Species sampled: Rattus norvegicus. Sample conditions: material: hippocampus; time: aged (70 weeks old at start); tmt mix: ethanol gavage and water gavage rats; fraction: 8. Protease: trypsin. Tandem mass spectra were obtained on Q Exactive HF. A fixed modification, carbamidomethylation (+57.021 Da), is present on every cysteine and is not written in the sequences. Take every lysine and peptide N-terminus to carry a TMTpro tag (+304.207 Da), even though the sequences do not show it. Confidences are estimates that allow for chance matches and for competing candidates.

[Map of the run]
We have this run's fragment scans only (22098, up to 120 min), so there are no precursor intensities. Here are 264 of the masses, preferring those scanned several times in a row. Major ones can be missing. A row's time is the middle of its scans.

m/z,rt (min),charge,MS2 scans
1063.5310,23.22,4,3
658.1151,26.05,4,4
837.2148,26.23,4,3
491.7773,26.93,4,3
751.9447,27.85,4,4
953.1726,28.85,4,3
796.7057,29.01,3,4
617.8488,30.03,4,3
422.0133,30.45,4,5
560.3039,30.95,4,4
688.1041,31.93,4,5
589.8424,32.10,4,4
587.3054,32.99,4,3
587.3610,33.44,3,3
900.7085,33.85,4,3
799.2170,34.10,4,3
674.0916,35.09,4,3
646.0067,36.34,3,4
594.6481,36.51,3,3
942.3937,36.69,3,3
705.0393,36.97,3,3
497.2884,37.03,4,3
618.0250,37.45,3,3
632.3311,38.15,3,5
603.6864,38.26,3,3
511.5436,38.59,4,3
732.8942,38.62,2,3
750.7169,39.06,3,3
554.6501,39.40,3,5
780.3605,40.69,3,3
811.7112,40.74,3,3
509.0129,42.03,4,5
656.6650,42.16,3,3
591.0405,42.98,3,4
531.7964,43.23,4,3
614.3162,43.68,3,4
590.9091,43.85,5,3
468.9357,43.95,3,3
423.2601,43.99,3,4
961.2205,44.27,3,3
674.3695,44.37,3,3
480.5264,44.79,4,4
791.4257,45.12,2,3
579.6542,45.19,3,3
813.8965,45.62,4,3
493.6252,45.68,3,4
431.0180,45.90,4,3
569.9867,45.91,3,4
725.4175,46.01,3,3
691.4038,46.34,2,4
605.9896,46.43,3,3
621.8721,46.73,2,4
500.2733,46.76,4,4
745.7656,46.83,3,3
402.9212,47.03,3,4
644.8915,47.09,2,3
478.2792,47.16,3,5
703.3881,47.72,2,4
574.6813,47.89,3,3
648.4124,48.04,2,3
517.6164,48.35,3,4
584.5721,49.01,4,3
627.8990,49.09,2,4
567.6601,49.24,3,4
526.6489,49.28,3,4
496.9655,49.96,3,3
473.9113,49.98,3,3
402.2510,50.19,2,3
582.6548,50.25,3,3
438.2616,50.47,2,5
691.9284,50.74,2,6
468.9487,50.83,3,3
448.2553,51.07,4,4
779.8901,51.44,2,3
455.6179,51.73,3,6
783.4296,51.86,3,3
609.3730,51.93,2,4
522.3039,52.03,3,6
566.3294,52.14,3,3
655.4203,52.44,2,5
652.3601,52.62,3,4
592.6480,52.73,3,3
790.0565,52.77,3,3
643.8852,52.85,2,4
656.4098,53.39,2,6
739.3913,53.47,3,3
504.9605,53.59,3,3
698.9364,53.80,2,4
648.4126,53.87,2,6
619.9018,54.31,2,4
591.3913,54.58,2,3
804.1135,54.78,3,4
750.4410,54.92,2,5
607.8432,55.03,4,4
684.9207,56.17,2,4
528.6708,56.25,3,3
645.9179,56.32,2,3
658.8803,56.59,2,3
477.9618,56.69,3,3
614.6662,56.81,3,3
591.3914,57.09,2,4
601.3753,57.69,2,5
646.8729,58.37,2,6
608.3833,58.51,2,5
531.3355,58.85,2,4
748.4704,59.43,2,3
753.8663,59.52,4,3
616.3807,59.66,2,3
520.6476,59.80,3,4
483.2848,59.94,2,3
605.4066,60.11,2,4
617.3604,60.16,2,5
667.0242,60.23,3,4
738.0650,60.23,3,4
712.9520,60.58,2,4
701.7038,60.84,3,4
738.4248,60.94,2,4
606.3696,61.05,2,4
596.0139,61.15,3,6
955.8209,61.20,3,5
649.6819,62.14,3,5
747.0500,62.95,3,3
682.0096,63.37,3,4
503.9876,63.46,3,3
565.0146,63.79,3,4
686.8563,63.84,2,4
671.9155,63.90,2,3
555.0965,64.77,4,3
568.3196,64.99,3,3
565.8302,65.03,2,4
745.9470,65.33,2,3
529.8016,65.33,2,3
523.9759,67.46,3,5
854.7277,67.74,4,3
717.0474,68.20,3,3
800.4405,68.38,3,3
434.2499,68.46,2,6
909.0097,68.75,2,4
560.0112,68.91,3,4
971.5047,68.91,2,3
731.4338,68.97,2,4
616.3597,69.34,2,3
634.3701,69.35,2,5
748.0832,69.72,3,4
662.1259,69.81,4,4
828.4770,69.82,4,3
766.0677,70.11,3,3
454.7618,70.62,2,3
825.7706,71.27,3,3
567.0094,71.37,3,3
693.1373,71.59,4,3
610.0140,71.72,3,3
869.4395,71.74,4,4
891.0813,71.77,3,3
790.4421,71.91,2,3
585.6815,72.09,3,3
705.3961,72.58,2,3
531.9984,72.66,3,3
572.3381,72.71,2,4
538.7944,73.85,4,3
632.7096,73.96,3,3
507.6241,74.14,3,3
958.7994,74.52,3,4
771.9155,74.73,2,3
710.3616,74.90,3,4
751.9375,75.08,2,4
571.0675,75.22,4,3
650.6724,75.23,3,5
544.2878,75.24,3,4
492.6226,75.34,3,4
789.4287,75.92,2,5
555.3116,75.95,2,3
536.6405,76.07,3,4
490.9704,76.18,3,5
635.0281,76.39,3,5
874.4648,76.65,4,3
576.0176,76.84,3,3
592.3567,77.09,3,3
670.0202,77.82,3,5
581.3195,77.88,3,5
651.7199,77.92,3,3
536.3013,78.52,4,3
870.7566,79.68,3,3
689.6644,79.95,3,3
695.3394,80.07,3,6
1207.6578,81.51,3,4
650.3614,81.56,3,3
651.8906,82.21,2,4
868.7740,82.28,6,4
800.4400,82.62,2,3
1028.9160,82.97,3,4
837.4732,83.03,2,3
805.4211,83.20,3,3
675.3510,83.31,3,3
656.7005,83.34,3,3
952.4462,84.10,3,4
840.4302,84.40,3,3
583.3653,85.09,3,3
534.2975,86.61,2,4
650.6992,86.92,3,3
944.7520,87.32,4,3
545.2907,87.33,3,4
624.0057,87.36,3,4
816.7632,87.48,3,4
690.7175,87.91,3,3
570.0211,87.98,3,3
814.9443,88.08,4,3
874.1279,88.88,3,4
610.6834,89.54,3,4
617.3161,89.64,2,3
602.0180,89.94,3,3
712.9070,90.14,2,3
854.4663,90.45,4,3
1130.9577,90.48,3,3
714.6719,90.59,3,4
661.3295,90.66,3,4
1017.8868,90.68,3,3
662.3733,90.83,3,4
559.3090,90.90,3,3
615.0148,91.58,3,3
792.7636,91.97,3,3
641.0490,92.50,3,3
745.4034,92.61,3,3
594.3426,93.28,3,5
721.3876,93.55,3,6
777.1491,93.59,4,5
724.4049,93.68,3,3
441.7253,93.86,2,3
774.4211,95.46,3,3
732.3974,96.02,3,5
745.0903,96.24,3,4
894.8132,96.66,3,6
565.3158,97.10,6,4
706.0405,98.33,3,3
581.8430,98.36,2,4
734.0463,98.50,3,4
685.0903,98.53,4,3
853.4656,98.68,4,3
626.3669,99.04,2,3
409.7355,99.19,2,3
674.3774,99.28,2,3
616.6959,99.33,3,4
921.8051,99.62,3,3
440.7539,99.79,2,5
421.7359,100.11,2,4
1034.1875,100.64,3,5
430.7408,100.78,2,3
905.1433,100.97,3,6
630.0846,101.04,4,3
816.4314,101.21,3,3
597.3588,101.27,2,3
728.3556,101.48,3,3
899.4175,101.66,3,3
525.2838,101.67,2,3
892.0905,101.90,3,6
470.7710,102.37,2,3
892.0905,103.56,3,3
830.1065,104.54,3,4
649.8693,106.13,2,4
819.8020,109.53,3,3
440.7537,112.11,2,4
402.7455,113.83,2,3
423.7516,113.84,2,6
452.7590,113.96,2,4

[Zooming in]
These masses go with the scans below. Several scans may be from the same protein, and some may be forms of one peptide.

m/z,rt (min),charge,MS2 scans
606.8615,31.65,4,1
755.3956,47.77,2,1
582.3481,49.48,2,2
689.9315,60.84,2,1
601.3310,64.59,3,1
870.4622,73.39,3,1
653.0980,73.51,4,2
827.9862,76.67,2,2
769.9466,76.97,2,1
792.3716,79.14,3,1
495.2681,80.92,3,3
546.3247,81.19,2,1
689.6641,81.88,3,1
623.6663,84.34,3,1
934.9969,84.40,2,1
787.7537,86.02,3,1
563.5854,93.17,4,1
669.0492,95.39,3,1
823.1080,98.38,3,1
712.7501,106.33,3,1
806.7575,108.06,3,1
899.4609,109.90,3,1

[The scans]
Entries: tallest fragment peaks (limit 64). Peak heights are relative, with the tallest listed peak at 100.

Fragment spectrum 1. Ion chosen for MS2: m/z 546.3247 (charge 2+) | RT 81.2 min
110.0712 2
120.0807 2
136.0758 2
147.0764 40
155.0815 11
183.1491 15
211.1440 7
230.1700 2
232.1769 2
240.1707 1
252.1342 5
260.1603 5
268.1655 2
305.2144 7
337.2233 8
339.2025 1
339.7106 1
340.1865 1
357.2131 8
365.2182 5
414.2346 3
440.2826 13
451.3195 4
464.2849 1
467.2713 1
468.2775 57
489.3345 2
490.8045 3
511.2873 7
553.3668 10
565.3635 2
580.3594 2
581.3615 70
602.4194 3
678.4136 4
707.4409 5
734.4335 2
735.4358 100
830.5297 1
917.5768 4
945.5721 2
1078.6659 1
Proposed peptides: no peptide assigned

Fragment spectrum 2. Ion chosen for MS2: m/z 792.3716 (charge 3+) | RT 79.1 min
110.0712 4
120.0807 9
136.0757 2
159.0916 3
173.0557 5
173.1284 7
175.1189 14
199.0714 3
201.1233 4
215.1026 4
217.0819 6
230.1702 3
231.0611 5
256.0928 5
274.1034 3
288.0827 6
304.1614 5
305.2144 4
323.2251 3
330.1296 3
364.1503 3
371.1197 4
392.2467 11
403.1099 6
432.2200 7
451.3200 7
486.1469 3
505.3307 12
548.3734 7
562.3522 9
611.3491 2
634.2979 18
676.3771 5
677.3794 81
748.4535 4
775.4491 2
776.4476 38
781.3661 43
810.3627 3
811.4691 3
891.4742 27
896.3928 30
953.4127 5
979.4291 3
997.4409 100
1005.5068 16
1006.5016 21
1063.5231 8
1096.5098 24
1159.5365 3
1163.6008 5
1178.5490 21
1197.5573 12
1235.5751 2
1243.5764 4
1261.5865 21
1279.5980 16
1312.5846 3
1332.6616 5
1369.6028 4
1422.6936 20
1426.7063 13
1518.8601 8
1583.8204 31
Proposed peptides:
#1 SLGDVDDGDTVTDFMAQER (prob. 99%)
Source protein: Ribosome-releasing factor 2, mitochondrial (Gfm2, Q5BJP6)
Peak identities:
997.44 y_8
677.38 b_4
781.37 y_6
776.45 b_5
896.39 y_7
891.47 b_6
1096.51 y_9
1006.50 b_7
1178.55 b_9
1261.59 b_10-H2O
634.30 y_5
1279.60 b_10
175.12 y_1
505.33 b_2
1197.56 y_10
392.25 b_1
562.35 b_3
120.08 F immonium
1063.52 b_8
432.22 y_3
173.13 int. TV-CO
217.08 int. DT
288.08 int. DDG
403.11 int. DDGD
304.16 y_2
256.09 int. GDT-H2O
231.06 int. DD
173.06 int. GD
215.10 int. DV
748.45 a_5
305.21 tag ion
201.12 int. TV
1369.60 y_12
274.10 int. GDT
364.15 int. TDF
979.43 y_8-H2O
1312.58 y_11
199.07 int. DT-H2O
330.13 int. DVD

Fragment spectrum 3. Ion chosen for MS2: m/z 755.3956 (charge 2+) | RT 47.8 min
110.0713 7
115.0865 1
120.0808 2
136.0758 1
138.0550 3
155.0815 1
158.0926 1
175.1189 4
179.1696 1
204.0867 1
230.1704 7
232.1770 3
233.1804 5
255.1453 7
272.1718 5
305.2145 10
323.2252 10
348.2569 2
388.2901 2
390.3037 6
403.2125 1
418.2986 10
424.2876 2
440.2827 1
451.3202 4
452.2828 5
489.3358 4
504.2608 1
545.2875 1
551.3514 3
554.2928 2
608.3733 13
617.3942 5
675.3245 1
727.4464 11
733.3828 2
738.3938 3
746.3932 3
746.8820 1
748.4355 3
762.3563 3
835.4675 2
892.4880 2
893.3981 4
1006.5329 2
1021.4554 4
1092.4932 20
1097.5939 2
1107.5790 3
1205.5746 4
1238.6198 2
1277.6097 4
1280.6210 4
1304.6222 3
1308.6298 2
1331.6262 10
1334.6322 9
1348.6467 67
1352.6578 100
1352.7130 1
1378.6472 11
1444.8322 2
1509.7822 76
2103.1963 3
Proposed peptides:
#1 IAQMSGNTMPR (prob. 99%)
Source protein: SAFB-like transcription modulator (Sltm, A0A0G2K904)
Peak identities:
1509.78 p
1092.49 y_10
418.30 b_1
305.21 tag ion
255.15 y_2-NH3
390.30 a_1
272.17 y_2
617.39 b_3
1021.46 y_9
175.12 y_1
893.40 y_8
489.34 b_2
748.44 b_4
746.39 p-H2O(2+)
762.36 y_7
1107.58 b_8
835.47 b_5
1006.53 b_7
892.49 b_6
1238.62 b_9
675.32 y_6
403.21 y_3
158.09 y_1-NH3
504.26 y_4
746.88 p-NH3(2+)

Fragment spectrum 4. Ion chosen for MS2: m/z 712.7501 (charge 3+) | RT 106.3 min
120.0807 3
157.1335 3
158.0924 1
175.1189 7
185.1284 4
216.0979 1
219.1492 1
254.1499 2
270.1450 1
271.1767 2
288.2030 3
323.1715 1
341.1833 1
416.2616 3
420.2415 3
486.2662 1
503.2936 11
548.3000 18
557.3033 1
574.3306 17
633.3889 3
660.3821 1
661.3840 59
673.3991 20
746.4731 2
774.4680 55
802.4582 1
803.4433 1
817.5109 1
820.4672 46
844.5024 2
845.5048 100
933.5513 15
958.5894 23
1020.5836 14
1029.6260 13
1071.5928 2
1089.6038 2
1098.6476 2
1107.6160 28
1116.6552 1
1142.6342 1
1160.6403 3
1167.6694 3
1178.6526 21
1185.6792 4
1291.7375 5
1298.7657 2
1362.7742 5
Proposed peptides:
#1 DQLLAIASSLFVASQLR (prob. 99%)
Source protein: Propionyl-CoA carboxylase alpha chain, mitochondrial (Pcca, P14882)
Peak identities:
845.50 b_5
661.38 b_3
774.47 b_4
820.47 y_7
1107.62 y_10
958.59 b_6
1178.65 y_11
673.40 y_6
548.30 b_2
574.33 y_5
933.55 y_8
1020.58 y_9
1029.63 b_7
503.29 y_4
175.12 y_1
1291.74 y_12
1362.77 y_13
1185.68 b_9-H2O
185.13 int. LA
157.13 int. LA-CO
633.39 a_3
420.24 b_1
288.20 y_2
1160.64 y_11-H2O
416.26 y_3
120.08 F immonium
1089.60 y_10-H2O
746.47 a_4
1298.77 b_10-H2O
1098.65 b_8-H2O
271.18 y_2-NH3
158.09 y_1-NH3
817.51 a_5
803.44 y_7-NH3
1116.66 b_8
486.27 y_4-NH3
557.30 y_5-NH3
216.10 int. SQ
802.46 y_7-H2O

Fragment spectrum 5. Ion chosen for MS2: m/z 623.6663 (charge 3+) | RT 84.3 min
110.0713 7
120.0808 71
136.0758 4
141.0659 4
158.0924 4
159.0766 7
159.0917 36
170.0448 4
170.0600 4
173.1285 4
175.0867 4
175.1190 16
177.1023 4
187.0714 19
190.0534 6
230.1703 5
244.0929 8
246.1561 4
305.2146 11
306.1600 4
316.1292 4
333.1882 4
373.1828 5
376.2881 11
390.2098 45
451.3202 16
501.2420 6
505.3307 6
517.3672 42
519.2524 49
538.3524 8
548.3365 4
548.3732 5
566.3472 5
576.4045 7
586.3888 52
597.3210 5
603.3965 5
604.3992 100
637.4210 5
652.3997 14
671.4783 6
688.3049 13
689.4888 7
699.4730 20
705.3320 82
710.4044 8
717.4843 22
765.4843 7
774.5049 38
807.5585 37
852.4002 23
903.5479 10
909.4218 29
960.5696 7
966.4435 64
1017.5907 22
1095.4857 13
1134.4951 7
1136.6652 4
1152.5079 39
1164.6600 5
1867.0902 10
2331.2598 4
Proposed peptides:
#1 VLSIGEGGFWEGSAR (prob. 99%)
Source protein: SH3 and multiple ankyrin repeat domains protein 2 (Shank2, Q9QX74)
Peak identities:
604.40 b_3
705.33 y_6
120.08 F immonium
966.44 y_9
586.39 b_3-H2O
519.25 y_5
390.21 y_4
517.37 b_2
1152.51 y_11
774.50 b_5
159.09 W immonium
909.42 y_8
852.40 y_7
717.48 b_4
1017.59 b_8
699.47 b_4-H2O
187.07 int. GE
175.12 y_1
1095.49 y_10
688.30 y_6-NH3
376.29 a_1
305.21 tag ion
903.55 b_6
244.09 int. GEG
1134.50 y_11-H2O
159.08 int. SA
689.49 a_4
576.40 a_3
960.57 b_7
501.24 y_5-H2O
1164.66 b_9
373.18 y_4-NH3
141.07 int. SA-H2O
1136.67 a_9
158.09 y_1-NH3
333.19 y_3
246.16 y_2
316.13 int. WE

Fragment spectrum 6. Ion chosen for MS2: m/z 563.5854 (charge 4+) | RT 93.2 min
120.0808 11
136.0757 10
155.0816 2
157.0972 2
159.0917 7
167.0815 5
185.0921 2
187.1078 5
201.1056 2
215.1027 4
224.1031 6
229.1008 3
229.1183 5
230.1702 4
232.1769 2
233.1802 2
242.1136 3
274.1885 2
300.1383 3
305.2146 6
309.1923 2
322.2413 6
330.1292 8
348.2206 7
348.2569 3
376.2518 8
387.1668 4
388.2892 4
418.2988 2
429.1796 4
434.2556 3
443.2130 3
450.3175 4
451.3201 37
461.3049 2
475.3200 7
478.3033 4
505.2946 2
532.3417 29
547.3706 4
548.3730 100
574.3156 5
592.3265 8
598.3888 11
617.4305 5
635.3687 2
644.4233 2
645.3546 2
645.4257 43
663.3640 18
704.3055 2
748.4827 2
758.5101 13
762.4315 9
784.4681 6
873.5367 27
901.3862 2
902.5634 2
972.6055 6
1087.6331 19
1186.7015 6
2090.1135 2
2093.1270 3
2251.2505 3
Proposed peptides:
#1 AVGLLDVDVYGPSIPK (prob. 99%)
Source protein: NUBP iron-sulfur cluster assembly factor like (Nubpl, A0A8I6ARC8)
Peak identities:
548.37 y_2
645.43 b_4
451.32 y_1
532.34 b_3
873.54 b_6
1087.63 b_8
758.51 b_5
136.08 Y immonium
376.25 b_1
330.13 int. DVD
475.32 b_2
224.10 int. GPS-H2O
305.21 tag ion
1186.70 b_9
972.61 b_7
167.08 int. PS-H2O
617.43 a_4
229.12 int. LD
187.11 int. DV-CO
215.10 int. DV
348.26 a_1
443.21 int. LDVD
242.11 int. GPS
748.48 y_4
185.09 int. PS
157.10 int. VG
155.08 int. GP
902.56 y_6

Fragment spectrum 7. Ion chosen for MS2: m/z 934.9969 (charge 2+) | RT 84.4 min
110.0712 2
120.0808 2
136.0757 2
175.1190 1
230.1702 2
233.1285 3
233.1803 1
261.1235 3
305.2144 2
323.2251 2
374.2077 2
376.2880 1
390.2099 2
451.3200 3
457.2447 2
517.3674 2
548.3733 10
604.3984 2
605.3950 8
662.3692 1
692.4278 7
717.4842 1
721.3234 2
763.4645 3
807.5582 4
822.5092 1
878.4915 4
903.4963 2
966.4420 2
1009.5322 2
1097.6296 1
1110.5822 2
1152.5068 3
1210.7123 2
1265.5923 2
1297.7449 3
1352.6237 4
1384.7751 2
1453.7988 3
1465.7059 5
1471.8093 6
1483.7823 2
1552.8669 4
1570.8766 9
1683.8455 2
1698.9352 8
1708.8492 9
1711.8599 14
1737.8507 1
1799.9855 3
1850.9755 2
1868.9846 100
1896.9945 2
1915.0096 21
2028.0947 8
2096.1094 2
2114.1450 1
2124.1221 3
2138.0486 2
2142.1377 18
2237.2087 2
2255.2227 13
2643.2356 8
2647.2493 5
The same neutral mass as scan 5, in a different charge state and at about the same time. Shared peaks include that scan's b_2, b_3, b_4, y_1, y_4, y_9 and y_11.
Proposed peptides:
#1 VLSIGEGGFWEGSAR (prob. 90%)
Source protein: SH3 and multiple ankyrin repeat domains protein 2 (Shank2, Q9QX74)
Peak identities:
1868.98 p
1465.71 y_14
1352.62 y_13
1152.51 y_11
966.44 y_9
517.37 b_2
305.21 tag ion
120.08 F immonium
604.40 b_3
390.21 y_4
1265.59 y_12
717.48 b_4
376.29 a_1
175.12 y_1

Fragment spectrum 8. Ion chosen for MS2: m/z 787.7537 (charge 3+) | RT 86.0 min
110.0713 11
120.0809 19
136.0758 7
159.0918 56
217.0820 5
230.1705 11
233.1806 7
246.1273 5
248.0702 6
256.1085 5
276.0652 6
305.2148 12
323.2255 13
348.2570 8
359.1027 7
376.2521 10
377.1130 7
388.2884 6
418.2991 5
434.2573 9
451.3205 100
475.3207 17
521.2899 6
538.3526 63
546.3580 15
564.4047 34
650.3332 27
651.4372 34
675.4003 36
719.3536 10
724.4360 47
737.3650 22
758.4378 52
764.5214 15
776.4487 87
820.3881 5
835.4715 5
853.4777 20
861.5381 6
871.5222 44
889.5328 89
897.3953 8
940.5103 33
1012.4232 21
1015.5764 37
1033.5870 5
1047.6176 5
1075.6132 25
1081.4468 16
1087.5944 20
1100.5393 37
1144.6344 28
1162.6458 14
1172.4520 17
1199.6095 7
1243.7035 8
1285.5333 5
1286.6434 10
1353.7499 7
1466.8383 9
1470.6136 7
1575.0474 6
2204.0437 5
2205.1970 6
Proposed peptides:
#1 AVAETLWSVCSECLK (prob. 99%)
Source protein: Ubiquitin carboxyl-terminal hydrolase (Usp45, A0A0G2K4S7)
Peak identities:
451.32 y_1
889.53 b_6
776.45 b_5
159.09 W immonium
758.44 b_5-H2O
724.44 y_3
871.52 b_6-H2O
1100.54 y_6
675.40 b_4
564.40 y_2
940.51 y_5
1144.63 b_8-H2O
1075.61 b_7
853.48 y_4
475.32 b_2
546.36 b_3
1162.65 b_8
305.21 tag ion
1286.64 y_8
376.25 b_1
348.26 a_1
1243.70 b_9-H2O
377.11 int. CSE
1199.61 y_7
359.10 int. CSE-H2O
248.07 int. CS
861.54 a_6
1047.62 a_7
217.08 int. SE
835.47 y_4-H2O

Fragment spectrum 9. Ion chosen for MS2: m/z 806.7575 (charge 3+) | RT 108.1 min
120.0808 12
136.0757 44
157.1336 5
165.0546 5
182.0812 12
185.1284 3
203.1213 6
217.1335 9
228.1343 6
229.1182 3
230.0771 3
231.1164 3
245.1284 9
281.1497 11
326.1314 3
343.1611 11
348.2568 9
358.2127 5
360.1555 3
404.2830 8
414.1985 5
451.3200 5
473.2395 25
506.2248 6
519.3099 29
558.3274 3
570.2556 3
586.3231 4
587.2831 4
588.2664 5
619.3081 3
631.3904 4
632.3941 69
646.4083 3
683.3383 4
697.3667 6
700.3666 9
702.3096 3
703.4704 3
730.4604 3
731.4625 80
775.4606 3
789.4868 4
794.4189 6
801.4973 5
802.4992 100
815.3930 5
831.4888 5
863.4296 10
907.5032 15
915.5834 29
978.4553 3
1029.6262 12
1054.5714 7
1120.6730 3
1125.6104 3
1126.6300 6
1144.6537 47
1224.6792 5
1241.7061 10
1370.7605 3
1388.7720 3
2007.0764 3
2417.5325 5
Proposed peptides:
#1 VDIVAINDPFIDLNYMVY (prob. 99%)
Source protein: Glyceraldehyde-3-phosphate dehydrogenase (Gapdh, P04797)
Peak identities:
802.50 b_5
731.46 b_4
632.39 b_3
1144.65 b_8
136.08 Y immonium
519.31 b_2
915.58 b_6
473.24 int. DPFI
182.08 y_1
120.08 F immonium
1029.63 b_7
343.16 int. IND
281.15 y_2
1241.71 b_9
245.13 int. PF
217.13 int. PF-CO
700.37 int. PFIDLN
404.28 b_1
203.12 int. MV-CO
228.13 int. IN
506.22 int. DLNY
157.13 int. AI-CO
358.21 int. PFI
414.20 int. AIND
1224.68 b_9-NH3
586.32 int. PFIDL
1388.77 b_10
360.16 int. DPF
231.12 int. MV
703.47 a_4
185.13 int. AI
229.12 int. DI
230.08 int. ND
1370.76 b_10-H2O
2007.08 b_15

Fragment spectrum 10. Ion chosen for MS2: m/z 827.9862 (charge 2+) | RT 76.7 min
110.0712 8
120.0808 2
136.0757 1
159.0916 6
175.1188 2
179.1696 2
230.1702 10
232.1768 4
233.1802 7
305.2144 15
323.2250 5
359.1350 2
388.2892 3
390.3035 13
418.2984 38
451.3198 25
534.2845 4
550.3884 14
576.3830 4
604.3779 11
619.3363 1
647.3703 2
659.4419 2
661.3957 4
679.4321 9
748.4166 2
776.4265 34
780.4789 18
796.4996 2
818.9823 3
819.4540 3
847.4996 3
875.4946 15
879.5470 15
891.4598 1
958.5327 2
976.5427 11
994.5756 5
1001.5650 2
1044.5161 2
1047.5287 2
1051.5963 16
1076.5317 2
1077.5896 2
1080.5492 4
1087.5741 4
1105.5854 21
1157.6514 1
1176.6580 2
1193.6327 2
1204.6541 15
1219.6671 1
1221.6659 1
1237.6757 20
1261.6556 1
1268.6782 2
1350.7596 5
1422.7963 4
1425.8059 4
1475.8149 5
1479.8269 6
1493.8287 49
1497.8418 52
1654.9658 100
Proposed peptides:
#1 LWGDVTEVK (prob. 99%)
Source protein: SH3 and multiple ankyrin repeat domains protein 2 (Shank2, Q9QX74)
Peak identities:
1654.97 p
418.30 b_1
776.43 b_4
451.32 y_1
1105.59 b_7
1237.68 y_8
780.48 y_4
1051.60 y_7
879.55 y_5
1204.65 b_8
305.21 tag ion
875.49 b_5
550.39 y_2
390.30 a_1
604.38 b_2
976.54 b_6
679.43 y_3
159.09 W immonium
994.58 y_6
661.40 b_3
576.38 a_2
1087.57 b_7-H2O
818.98 p-H2O(2+)
847.50 a_5
1176.66 a_8
958.53 b_6-H2O
1077.59 a_7
359.14 int. WGD
619.34 y_8(2+)
1219.67 y_8-H2O

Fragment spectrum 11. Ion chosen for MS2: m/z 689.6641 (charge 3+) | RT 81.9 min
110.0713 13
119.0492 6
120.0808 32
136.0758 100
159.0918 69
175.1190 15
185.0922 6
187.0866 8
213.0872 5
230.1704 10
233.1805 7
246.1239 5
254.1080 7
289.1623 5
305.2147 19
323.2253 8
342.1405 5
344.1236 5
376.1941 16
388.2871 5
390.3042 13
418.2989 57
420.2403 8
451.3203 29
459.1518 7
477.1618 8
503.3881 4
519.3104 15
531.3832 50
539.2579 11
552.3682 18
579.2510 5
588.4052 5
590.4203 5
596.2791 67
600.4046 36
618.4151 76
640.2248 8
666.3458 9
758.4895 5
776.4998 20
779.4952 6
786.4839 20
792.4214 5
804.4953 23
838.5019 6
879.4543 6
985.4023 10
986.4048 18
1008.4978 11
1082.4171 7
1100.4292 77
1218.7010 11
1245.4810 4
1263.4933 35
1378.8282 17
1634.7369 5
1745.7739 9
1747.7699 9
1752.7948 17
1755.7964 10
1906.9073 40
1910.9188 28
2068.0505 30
Proposed peptides:
#1 LISWYDN[-17.0265]EYGYSNR (prob. 70%)
#2 something else (prob. 30%)
Source protein: Glyceraldehyde-3-phosphate dehydrogenase (Gapdh, P04797), if the peptide is right
Peak identities:
136.08 Y immonium
1100.43 y_9
618.42 b_3
159.09 W immonium
596.28 y_5
418.30 b_1
531.38 b_2
600.40 b_3-H2O
1263.49 y_10
804.50 b_4
786.48 b_4-H2O
776.50 a_4
305.21 tag ion
376.19 y_3
175.12 y_1
390.30 a_1
539.26 y_4
985.40 y_8
1082.42 y_9-H2O
579.25 y_5-NH3
590.42 a_3
289.16 y_2
503.39 a_2
1245.48 y_10-H2O

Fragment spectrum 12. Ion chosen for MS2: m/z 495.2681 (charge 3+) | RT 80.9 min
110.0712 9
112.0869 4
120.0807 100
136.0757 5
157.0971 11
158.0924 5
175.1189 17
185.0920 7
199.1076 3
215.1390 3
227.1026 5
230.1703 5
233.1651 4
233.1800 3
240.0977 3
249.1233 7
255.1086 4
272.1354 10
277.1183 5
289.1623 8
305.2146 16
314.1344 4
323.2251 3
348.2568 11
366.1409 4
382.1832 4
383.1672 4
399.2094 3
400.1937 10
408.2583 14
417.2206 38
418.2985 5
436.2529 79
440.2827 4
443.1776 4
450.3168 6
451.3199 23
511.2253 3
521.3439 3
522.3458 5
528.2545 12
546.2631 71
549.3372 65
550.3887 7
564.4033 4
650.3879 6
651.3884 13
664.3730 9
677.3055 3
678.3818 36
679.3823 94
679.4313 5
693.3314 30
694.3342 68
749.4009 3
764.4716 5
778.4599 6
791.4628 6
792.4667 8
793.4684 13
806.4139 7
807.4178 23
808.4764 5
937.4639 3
Proposed peptides:
#1 MLELFEQNR (prob. 99%)
Source protein: Thymidine kinase 2, mitochondrial (Tk2, A6JXX0)
Peak identities:
120.08 F immonium
436.25 b_1
546.26 y_4
549.34 b_2
417.22 y_3
678.38 b_3
693.33 y_5
175.12 y_1
305.21 tag ion
408.26 a_1
528.25 y_4-H2O
272.14 y_2-NH3
400.19 y_3-NH3
289.16 y_2
806.41 y_6
249.12 int. FE-CO
791.46 b_4
650.39 a_3
158.09 y_1-NH3
277.12 int. FE
112.09 R-NH3 immonium
399.21 y_3-H2O
521.34 a_2

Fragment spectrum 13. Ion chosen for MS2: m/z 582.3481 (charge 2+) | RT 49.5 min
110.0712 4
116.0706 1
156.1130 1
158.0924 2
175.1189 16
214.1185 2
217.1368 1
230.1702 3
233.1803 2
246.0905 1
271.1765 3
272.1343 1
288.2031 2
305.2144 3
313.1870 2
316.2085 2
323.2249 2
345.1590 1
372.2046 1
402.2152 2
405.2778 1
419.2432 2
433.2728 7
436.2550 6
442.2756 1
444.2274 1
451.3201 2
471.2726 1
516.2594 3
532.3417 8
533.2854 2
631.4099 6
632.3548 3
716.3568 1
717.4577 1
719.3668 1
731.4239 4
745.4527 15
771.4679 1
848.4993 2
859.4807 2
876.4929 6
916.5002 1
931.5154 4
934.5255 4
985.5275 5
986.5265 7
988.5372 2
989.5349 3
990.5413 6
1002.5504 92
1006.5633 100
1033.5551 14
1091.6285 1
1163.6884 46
Proposed peptides:
#1 QVVNMIR (prob. 99%)
Source protein: SH3 and multiple ankyrin repeat domains protein 2 (Shank2, Q9QX74) (or a close relative)
Peak identities:
1163.69 p
175.12 y_1
745.45 b_4
532.34 b_2
433.27 b_1
876.49 b_5
631.41 b_3
731.42 y_6
305.21 tag ion
516.26 y_4-NH3
271.18 y_2-NH3
632.35 y_5
158.09 y_1-NH3
419.24 y_3
288.20 y_2
848.50 a_5
533.29 y_4
313.19 int. VVN
402.22 y_3-NH3
405.28 a_1
345.16 int. VNM
444.23 int. VVNM
717.46 a_4

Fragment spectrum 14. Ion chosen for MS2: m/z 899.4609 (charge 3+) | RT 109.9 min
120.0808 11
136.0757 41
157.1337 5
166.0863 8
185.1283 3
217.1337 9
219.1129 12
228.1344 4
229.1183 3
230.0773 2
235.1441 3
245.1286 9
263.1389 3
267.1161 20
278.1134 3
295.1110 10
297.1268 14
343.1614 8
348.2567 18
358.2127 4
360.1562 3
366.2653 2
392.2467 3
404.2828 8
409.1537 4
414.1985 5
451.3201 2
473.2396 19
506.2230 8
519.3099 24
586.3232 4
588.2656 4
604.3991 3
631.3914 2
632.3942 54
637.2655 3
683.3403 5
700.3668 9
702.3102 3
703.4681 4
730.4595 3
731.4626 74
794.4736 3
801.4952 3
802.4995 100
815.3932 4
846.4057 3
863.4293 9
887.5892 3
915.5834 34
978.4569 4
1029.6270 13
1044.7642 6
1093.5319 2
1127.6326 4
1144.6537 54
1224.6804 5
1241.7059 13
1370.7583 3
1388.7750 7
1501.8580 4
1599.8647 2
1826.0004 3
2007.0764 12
Relative to scan 9, this peptide measures about 278.11 Da heavier. Recurring here: scan 9's b_4, b_5, b_6, b_7, b_8, b_9, b_10 and b_15.
Proposed peptides:
#1 VDIVAINDPFIDLNYMVYMF (prob. 99%)
Source protein: Glyceraldehyde-3-phosphate dehydrogenase (Gapdh, P04797)
Peak identities:
802.50 b_5
731.46 b_4
1144.65 b_8
632.39 b_3
136.08 Y immonium
915.58 b_6
519.31 b_2
267.12 int. YM-CO
473.24 int. DPFI
297.13 y_2
1029.63 b_7
1241.71 b_9
2007.08 b_15
120.08 F immonium
295.11 int. YM
245.13 int. PF
217.13 int. PF-CO
700.37 int. PFIDLN
404.28 b_1
343.16 int. IND
166.09 y_1
506.22 int. DLNY
1388.78 b_10
1224.68 b_9-NH3
414.20 int. AIND
157.13 int. AI-CO
228.13 int. IN
586.32 int. PFIDL
703.47 a_4
1501.86 b_11
358.21 int. PFI
409.15 int. NYM
1127.63 b_8-NH3
1826.00 b_14-H2O
263.14 int. VY
1370.76 b_10-H2O
604.40 a_3
278.11 int. NY
185.13 int. AI
360.16 int. DPF
887.59 a_6
235.14 int. VY-CO
229.12 int. DI
1599.86 b_12-NH3
230.08 int. ND

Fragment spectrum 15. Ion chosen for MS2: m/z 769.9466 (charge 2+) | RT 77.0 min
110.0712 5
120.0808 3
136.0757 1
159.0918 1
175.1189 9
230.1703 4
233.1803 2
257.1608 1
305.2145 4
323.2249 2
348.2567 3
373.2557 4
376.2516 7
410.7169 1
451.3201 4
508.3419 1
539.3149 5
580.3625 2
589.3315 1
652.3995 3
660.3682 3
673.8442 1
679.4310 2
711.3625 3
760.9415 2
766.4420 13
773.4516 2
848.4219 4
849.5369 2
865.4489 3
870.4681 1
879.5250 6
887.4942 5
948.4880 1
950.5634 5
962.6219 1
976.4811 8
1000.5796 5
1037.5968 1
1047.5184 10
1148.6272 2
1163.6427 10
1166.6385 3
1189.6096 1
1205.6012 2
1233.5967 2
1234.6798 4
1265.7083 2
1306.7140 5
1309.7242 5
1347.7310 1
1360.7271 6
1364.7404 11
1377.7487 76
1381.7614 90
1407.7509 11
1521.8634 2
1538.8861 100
Proposed peptides:
#1 AYLNIASEVVR (prob. 99%)
Source protein: NUBP iron-sulfur cluster assembly factor like (Nubpl, A0A8I6ARC8)
Peak identities:
1538.89 p
766.44 b_4
1163.64 y_10
175.12 y_1
376.25 b_1
879.53 b_5
1000.58 y_9
950.56 b_6
887.49 y_8
539.31 b_2
373.26 y_3
305.21 tag ion
652.40 b_3
1166.64 b_8
348.26 a_1
660.37 y_6
773.45 y_7
1148.63 b_8-H2O
1265.71 b_9
760.94 p-H2O(2+)
589.33 y_5
257.16 y_2-NH3
870.47 y_8-NH3
1037.60 b_7
136.08 Y immonium

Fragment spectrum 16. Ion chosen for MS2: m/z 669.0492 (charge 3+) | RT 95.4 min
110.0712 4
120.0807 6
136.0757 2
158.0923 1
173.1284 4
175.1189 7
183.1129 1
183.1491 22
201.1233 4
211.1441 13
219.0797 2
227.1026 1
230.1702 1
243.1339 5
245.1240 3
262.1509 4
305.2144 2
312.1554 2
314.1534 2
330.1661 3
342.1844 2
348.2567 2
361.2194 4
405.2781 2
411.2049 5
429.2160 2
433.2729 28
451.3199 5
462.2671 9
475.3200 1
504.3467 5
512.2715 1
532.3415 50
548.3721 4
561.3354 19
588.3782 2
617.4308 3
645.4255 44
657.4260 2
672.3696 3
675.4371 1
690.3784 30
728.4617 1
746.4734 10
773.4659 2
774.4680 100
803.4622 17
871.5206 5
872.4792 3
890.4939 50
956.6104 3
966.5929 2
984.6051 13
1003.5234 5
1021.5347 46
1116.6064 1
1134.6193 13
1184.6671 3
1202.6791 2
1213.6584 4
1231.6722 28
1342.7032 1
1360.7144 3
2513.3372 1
Proposed peptides:
#1 QVLEPLMSLEVTVSR (prob. 99%)
Source protein: Ribosome-releasing factor 2, mitochondrial (Gfm2, Q5BJP6)
Peak identities:
774.47 b_4
532.34 b_2
890.49 y_8
1021.53 y_9
645.43 b_3
690.38 y_6
1231.67 y_11
433.27 b_1
183.15 int. PL-CO
561.34 y_5
803.46 y_7
211.14 int. PL
1134.62 y_10
984.61 b_6
746.47 a_4
462.27 y_4
175.12 y_1
871.52 b_5
504.35 a_2
1003.52 y_9-H2O
243.13 int. LE
173.13 int. SL-CO
201.12 int. SL
262.15 y_2
361.22 y_3
1213.66 y_11-H2O
872.48 y_8-H2O
1184.67 b_8-H2O
245.12 y_2-NH3
330.17 int. SLE
1360.71 y_12
672.37 y_6-H2O
956.61 a_6
617.43 a_3
305.21 tag ion
405.28 a_1
342.18 int. PLM
312.16 int. SLE-H2O
219.08 int. MS
429.22 int. PLMS
1202.68 b_8
966.59 b_6-H2O
158.09 y_1-NH3
183.11 int. SL-H2O
1116.61 y_10-H2O
227.10 int. EP
1342.70 y_12-H2O

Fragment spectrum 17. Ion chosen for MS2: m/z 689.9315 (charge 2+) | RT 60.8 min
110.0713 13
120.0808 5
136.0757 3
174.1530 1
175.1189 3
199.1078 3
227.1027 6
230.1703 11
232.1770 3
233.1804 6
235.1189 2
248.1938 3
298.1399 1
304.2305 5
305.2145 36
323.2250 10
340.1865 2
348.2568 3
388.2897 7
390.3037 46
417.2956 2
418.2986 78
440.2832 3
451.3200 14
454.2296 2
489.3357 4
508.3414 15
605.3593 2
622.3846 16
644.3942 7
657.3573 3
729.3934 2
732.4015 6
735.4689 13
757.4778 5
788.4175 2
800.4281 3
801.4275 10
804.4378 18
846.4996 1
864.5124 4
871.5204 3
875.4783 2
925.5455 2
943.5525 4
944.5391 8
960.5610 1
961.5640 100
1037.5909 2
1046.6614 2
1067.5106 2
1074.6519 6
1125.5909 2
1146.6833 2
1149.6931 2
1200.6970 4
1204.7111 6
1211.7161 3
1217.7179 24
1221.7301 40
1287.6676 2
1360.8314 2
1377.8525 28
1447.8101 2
Proposed peptides:
#1 IPELNGK (prob. 98%)
Source protein: Glyceraldehyde-3-phosphate dehydrogenase (Gapdh, P04797) (or a close relative)
Peak identities:
961.56 y_6
418.30 b_1
390.30 a_1
305.21 tag ion
622.38 y_3
508.34 y_2
451.32 y_1
735.47 y_4
944.54 y_6-NH3
644.39 b_3
227.10 int. PE
757.48 b_4
864.51 y_5
943.55 y_6-H2O
199.11 int. PE-CO
871.52 b_5
605.36 y_3-NH3
340.19 int. PEL
454.23 int. PELN
846.50 y_5-H2O

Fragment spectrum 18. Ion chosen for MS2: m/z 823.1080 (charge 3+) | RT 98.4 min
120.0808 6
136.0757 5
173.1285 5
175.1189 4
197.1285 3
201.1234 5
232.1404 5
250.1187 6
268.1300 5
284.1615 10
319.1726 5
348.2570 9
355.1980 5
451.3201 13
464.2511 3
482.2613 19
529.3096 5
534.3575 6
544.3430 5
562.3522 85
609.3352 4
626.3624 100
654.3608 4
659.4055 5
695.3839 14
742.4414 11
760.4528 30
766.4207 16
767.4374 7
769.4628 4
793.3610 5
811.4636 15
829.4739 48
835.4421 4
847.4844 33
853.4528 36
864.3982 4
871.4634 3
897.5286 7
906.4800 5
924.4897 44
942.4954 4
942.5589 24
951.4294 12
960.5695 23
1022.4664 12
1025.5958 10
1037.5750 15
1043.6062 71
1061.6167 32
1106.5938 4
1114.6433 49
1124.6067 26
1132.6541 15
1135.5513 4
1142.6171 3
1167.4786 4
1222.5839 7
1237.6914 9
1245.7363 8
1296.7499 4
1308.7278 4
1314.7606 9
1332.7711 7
Proposed peptides:
#1 GSIPTSLTALSLASAS[+79.9663]PPLSGR (prob. 99%)
Source protein: Liprin-alpha-4 (Ppfia4, Q91Z80)
Peak identities:
626.36 y_6
562.35 b_3
1043.61 b_8-H2O
1114.64 b_9-H2O
829.47 b_6-H2O
924.49 y_10-H3PO4
853.45 y_9-H3PO4
847.48 b_6
1061.62 b_8
760.45 b_5
1124.61 y_12-H3PO4
942.56 b_7-H2O
960.57 b_7
766.42 y_8-H3PO4
1037.58 y_11-H3PO4
1132.65 b_9
695.38 y_7-H3PO4
1022.47 y_10
951.43 y_9
742.44 b_5-H2O
1237.69 y_13-H3PO4
1314.76 b_11-H2O
1245.74 b_10
1222.58 y_12
1332.77 b_11
534.36 a_3
793.36 y_7
319.17 y_3
232.14 y_2
201.12 int. SI
544.34 b_3-H2O
659.41 b_4
355.20 int. PLSG
173.13 int. SI-CO
529.31 y_5
609.34 y_6-NH3
864.40 y_8
1308.73 y_14-H3PO4
1135.55 y_11
175.12 y_1

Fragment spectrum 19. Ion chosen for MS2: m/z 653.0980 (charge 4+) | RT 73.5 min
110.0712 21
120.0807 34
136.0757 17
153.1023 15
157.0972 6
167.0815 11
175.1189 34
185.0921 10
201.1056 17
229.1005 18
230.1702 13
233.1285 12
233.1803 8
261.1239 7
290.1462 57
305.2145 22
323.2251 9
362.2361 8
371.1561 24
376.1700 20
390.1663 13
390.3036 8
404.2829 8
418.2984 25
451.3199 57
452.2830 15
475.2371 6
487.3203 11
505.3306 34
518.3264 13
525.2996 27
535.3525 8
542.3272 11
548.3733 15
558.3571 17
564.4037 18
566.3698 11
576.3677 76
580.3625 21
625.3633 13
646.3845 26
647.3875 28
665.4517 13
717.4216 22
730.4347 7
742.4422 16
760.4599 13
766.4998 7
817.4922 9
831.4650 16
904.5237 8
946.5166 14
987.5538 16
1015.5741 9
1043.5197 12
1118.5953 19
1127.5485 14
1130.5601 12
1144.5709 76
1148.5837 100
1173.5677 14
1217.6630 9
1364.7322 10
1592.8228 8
Proposed peptides:
#1 ISAPSADAPMFVMGVNHEK (prob. 99%)
Source protein: Glyceraldehyde-3-phosphate dehydrogenase (Gapdh, P04797)
Peak identities:
576.37 b_3
451.32 y_1
505.33 b_2
120.08 F immonium
418.30 b_1
371.16 int. PSAD
305.21 tag ion
717.42 y_3
580.36 y_2
110.07 H immonium
376.17 int. PMF
1118.60 y_7
558.36 b_3-H2O
987.55 y_6
742.44 b_5-H2O
831.47 y_4
548.37 a_3
946.52 b_7
760.46 b_5
487.32 b_2-H2O
1364.73 y_9
1217.66 y_8
1592.82 y_11
390.30 a_1
475.24 int. PMFV

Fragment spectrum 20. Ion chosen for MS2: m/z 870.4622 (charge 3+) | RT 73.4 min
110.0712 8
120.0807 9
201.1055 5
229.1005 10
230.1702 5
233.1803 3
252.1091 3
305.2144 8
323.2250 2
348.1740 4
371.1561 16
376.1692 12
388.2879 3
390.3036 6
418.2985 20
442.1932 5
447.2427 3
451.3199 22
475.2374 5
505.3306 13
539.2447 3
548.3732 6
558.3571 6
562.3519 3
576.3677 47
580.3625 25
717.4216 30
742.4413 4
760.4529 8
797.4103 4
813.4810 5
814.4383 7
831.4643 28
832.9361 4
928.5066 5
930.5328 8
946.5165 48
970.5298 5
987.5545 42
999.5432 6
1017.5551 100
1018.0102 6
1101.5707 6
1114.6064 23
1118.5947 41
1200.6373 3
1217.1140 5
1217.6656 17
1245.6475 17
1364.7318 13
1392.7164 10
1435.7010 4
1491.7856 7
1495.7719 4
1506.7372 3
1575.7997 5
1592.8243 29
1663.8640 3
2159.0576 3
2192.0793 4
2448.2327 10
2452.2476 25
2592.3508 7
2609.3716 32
The same neutral mass as scan 19, at another charge and at about the same time. The peaks in common include scan 19's y_2, y_3, y_4, y_6, y_7, y_8, y_9 and y_11.
Proposed peptides:
#1 ISAPSADAPMFVMGVNHEK (prob. 99%)
Source protein: Glyceraldehyde-3-phosphate dehydrogenase (Gapdh, P04797)
Peak identities:
1017.56 b_8
946.52 b_7
576.37 b_3
987.55 y_6
1118.59 y_7
2609.37 p
717.42 y_3
1592.82 y_11
831.46 y_4
580.36 y_2
1114.61 b_9
451.32 y_1
418.30 b_1
1245.65 b_10
1217.67 y_8
371.16 int. PSAD
505.33 b_2
1364.73 y_9
376.17 int. PMF
1392.72 b_11
229.10 int. PM
120.08 F immonium
760.45 b_5
930.53 y_5
110.07 H immonium
305.21 tag ion
814.44 y_4-NH3
1491.79 b_12
390.30 a_1
558.36 b_3-H2O
1101.57 y_7-NH3
999.54 b_8-H2O
548.37 a_3
442.19 int. PSADA
970.53 y_6-NH3
201.11 int. PM-CO
813.48 b_6-H2O
1575.80 y_11-NH3
928.51 b_7-H2O
475.24 int. PMFV
1495.77 y_10
2192.08 y_18
742.44 b_5-H2O
1663.86 y_12
539.24 int. PSADAP
562.35 y_2-H2O
1200.64 y_8-NH3
2159.06 b_18
252.11 int. NH

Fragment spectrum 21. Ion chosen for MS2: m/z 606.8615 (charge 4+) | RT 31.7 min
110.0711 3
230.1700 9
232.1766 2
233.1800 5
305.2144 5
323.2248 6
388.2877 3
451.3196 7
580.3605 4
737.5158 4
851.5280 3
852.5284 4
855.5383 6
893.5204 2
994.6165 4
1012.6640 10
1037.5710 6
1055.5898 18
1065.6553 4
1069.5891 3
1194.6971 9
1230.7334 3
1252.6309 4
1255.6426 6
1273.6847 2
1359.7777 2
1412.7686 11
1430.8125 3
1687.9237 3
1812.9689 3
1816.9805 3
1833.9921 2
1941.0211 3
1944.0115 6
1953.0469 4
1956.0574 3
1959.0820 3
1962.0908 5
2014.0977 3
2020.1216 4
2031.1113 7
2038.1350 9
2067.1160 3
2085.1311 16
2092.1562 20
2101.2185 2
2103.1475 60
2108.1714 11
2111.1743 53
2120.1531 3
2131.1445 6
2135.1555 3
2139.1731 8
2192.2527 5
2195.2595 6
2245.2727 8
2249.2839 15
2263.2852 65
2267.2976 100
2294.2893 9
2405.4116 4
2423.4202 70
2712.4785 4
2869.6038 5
Proposed peptides:
#1 KQEAEW[+31.9898]KEK (prob. 40%)
#2 something else (prob. 60%)
Source protein: Clathrin light chain A (Clta, P08081), if the peptide is right
Peak identities:
1412.77 b_6
1012.66 y_3
1194.70 b_5
451.32 y_1
305.21 tag ion
737.52 b_1
580.36 y_2
994.62 b_3
1065.66 b_4
1687.92 y_8
1430.81 y_6
1230.73 y_4
1359.78 y_5

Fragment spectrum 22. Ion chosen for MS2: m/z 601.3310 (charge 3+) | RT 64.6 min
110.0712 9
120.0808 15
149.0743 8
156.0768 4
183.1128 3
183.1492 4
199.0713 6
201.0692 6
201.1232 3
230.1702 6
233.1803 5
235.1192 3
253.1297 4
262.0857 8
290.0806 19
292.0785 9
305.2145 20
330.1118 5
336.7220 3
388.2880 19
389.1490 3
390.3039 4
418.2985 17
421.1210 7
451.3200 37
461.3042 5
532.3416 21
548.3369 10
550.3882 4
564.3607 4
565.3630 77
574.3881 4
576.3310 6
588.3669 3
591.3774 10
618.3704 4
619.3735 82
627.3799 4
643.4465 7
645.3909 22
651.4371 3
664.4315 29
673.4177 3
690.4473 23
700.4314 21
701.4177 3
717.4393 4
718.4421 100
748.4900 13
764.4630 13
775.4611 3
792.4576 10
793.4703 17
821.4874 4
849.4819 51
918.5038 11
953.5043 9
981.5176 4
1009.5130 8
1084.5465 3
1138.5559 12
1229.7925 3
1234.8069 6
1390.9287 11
Proposed peptides:
#1 INSVMCEVNK (prob. 99%)
Source protein: BAG family molecular chaperone regulator 5 (Bag5, Q5QJC9)
Peak identities:
718.44 b_4
619.37 b_3
565.36 y_2
849.48 b_5
451.32 y_1
664.43 y_3
690.45 a_4
532.34 b_2
700.43 b_4-H2O
305.21 tag ion
290.08 int. CE
418.30 b_1
793.47 y_4
1138.56 b_7
591.38 a_3
548.34 y_2-NH3
953.50 y_5
292.08 int. MC
1009.51 b_6
262.09 int. CE-CO
421.12 int. MCE
390.30 a_1
821.49 a_5
981.52 a_6
1084.55 y_6
389.15 int. CEV
775.46 y_4-H2O
701.42 b_4-NH3

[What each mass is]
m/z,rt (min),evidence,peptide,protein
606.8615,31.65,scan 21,KQEAEW[+31.9898]KEK (only a guess),"Clta, if the peptide is right"
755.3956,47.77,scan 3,IAQMSGNTMPR,Sltm
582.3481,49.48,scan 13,QVVNMIR,Shank2 (or a close relative)
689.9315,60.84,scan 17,IPELNGK,Gapdh (or a close relative)
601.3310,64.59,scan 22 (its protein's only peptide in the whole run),INSVMCEVNK,Bag5 (rests on one peptide)
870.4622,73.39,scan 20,ISAPSADAPMFVMGVNHEK,Gapdh
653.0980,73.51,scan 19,ISAPSADAPMFVMGVNHEK,Gapdh
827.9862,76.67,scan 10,LWGDVTEVK,Shank2
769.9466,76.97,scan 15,AYLNIASEVVR,Nubpl
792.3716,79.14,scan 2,SLGDVDDGDTVTDFMAQER,Gfm2
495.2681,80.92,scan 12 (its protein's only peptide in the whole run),MLELFEQNR,Tk2 (rests on one peptide)
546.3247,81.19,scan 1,no label,-
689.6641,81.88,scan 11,LISWYDN[-17.0265]EYGYSNR (uncertain),"Gapdh, if the peptide is right"
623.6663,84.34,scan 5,VLSIGEGGFWEGSAR,Shank2
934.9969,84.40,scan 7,VLSIGEGGFWEGSAR,Shank2
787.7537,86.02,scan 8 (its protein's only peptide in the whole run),AVAETLWSVCSECLK,Usp45 (rests on one peptide)
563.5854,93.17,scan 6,AVGLLDVDVYGPSIPK,Nubpl
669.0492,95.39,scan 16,QVLEPLMSLEVTVSR,Gfm2
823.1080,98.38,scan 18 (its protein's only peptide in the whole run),GSIPTSLTALSLASAS[+79.9663]PPLSGR,Ppfia4 (rests on one peptide)
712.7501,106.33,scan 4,DQLLAIASSLFVASQLR,Pcca
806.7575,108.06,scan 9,VDIVAINDPFIDLNYMVY,Gapdh
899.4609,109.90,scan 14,VDIVAINDPFIDLNYMVYMF,Gapdh

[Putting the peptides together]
- Scans 2 and 16: 2 peptides of Ribosome-releasing factor 2, mitochondrial (Gfm2, Q5BJP6). These scans cover residues 99-117 and 681-695 of its 779 residues.
- Scans 5, 7, 10 and 13: 3 peptides of SH3 and multiple ankyrin repeat domains protein 2 (Shank2, Q9QX74). These scans cover residues 177-191, 322-328 and 1229-1237 of its 1474 residues. 1 of the peptides could also come from a close relative.
- Scans 6 and 15: 2 peptides of NUBP iron-sulfur cluster assembly factor like (Nubpl, A0A8I6ARC8). These scans cover residues 100-115 and 302-312 of its 319 residues.
- Scans 9, 14, 17, 19 and 20: 4 peptides of Glyceraldehyde-3-phosphate dehydrogenase (Gapdh, P04797). These scans cover residues 26-45, 119-137 and 219-225 of its 333 residues. 1 of the peptides could also come from a close relative. Scan 11 may belong here too.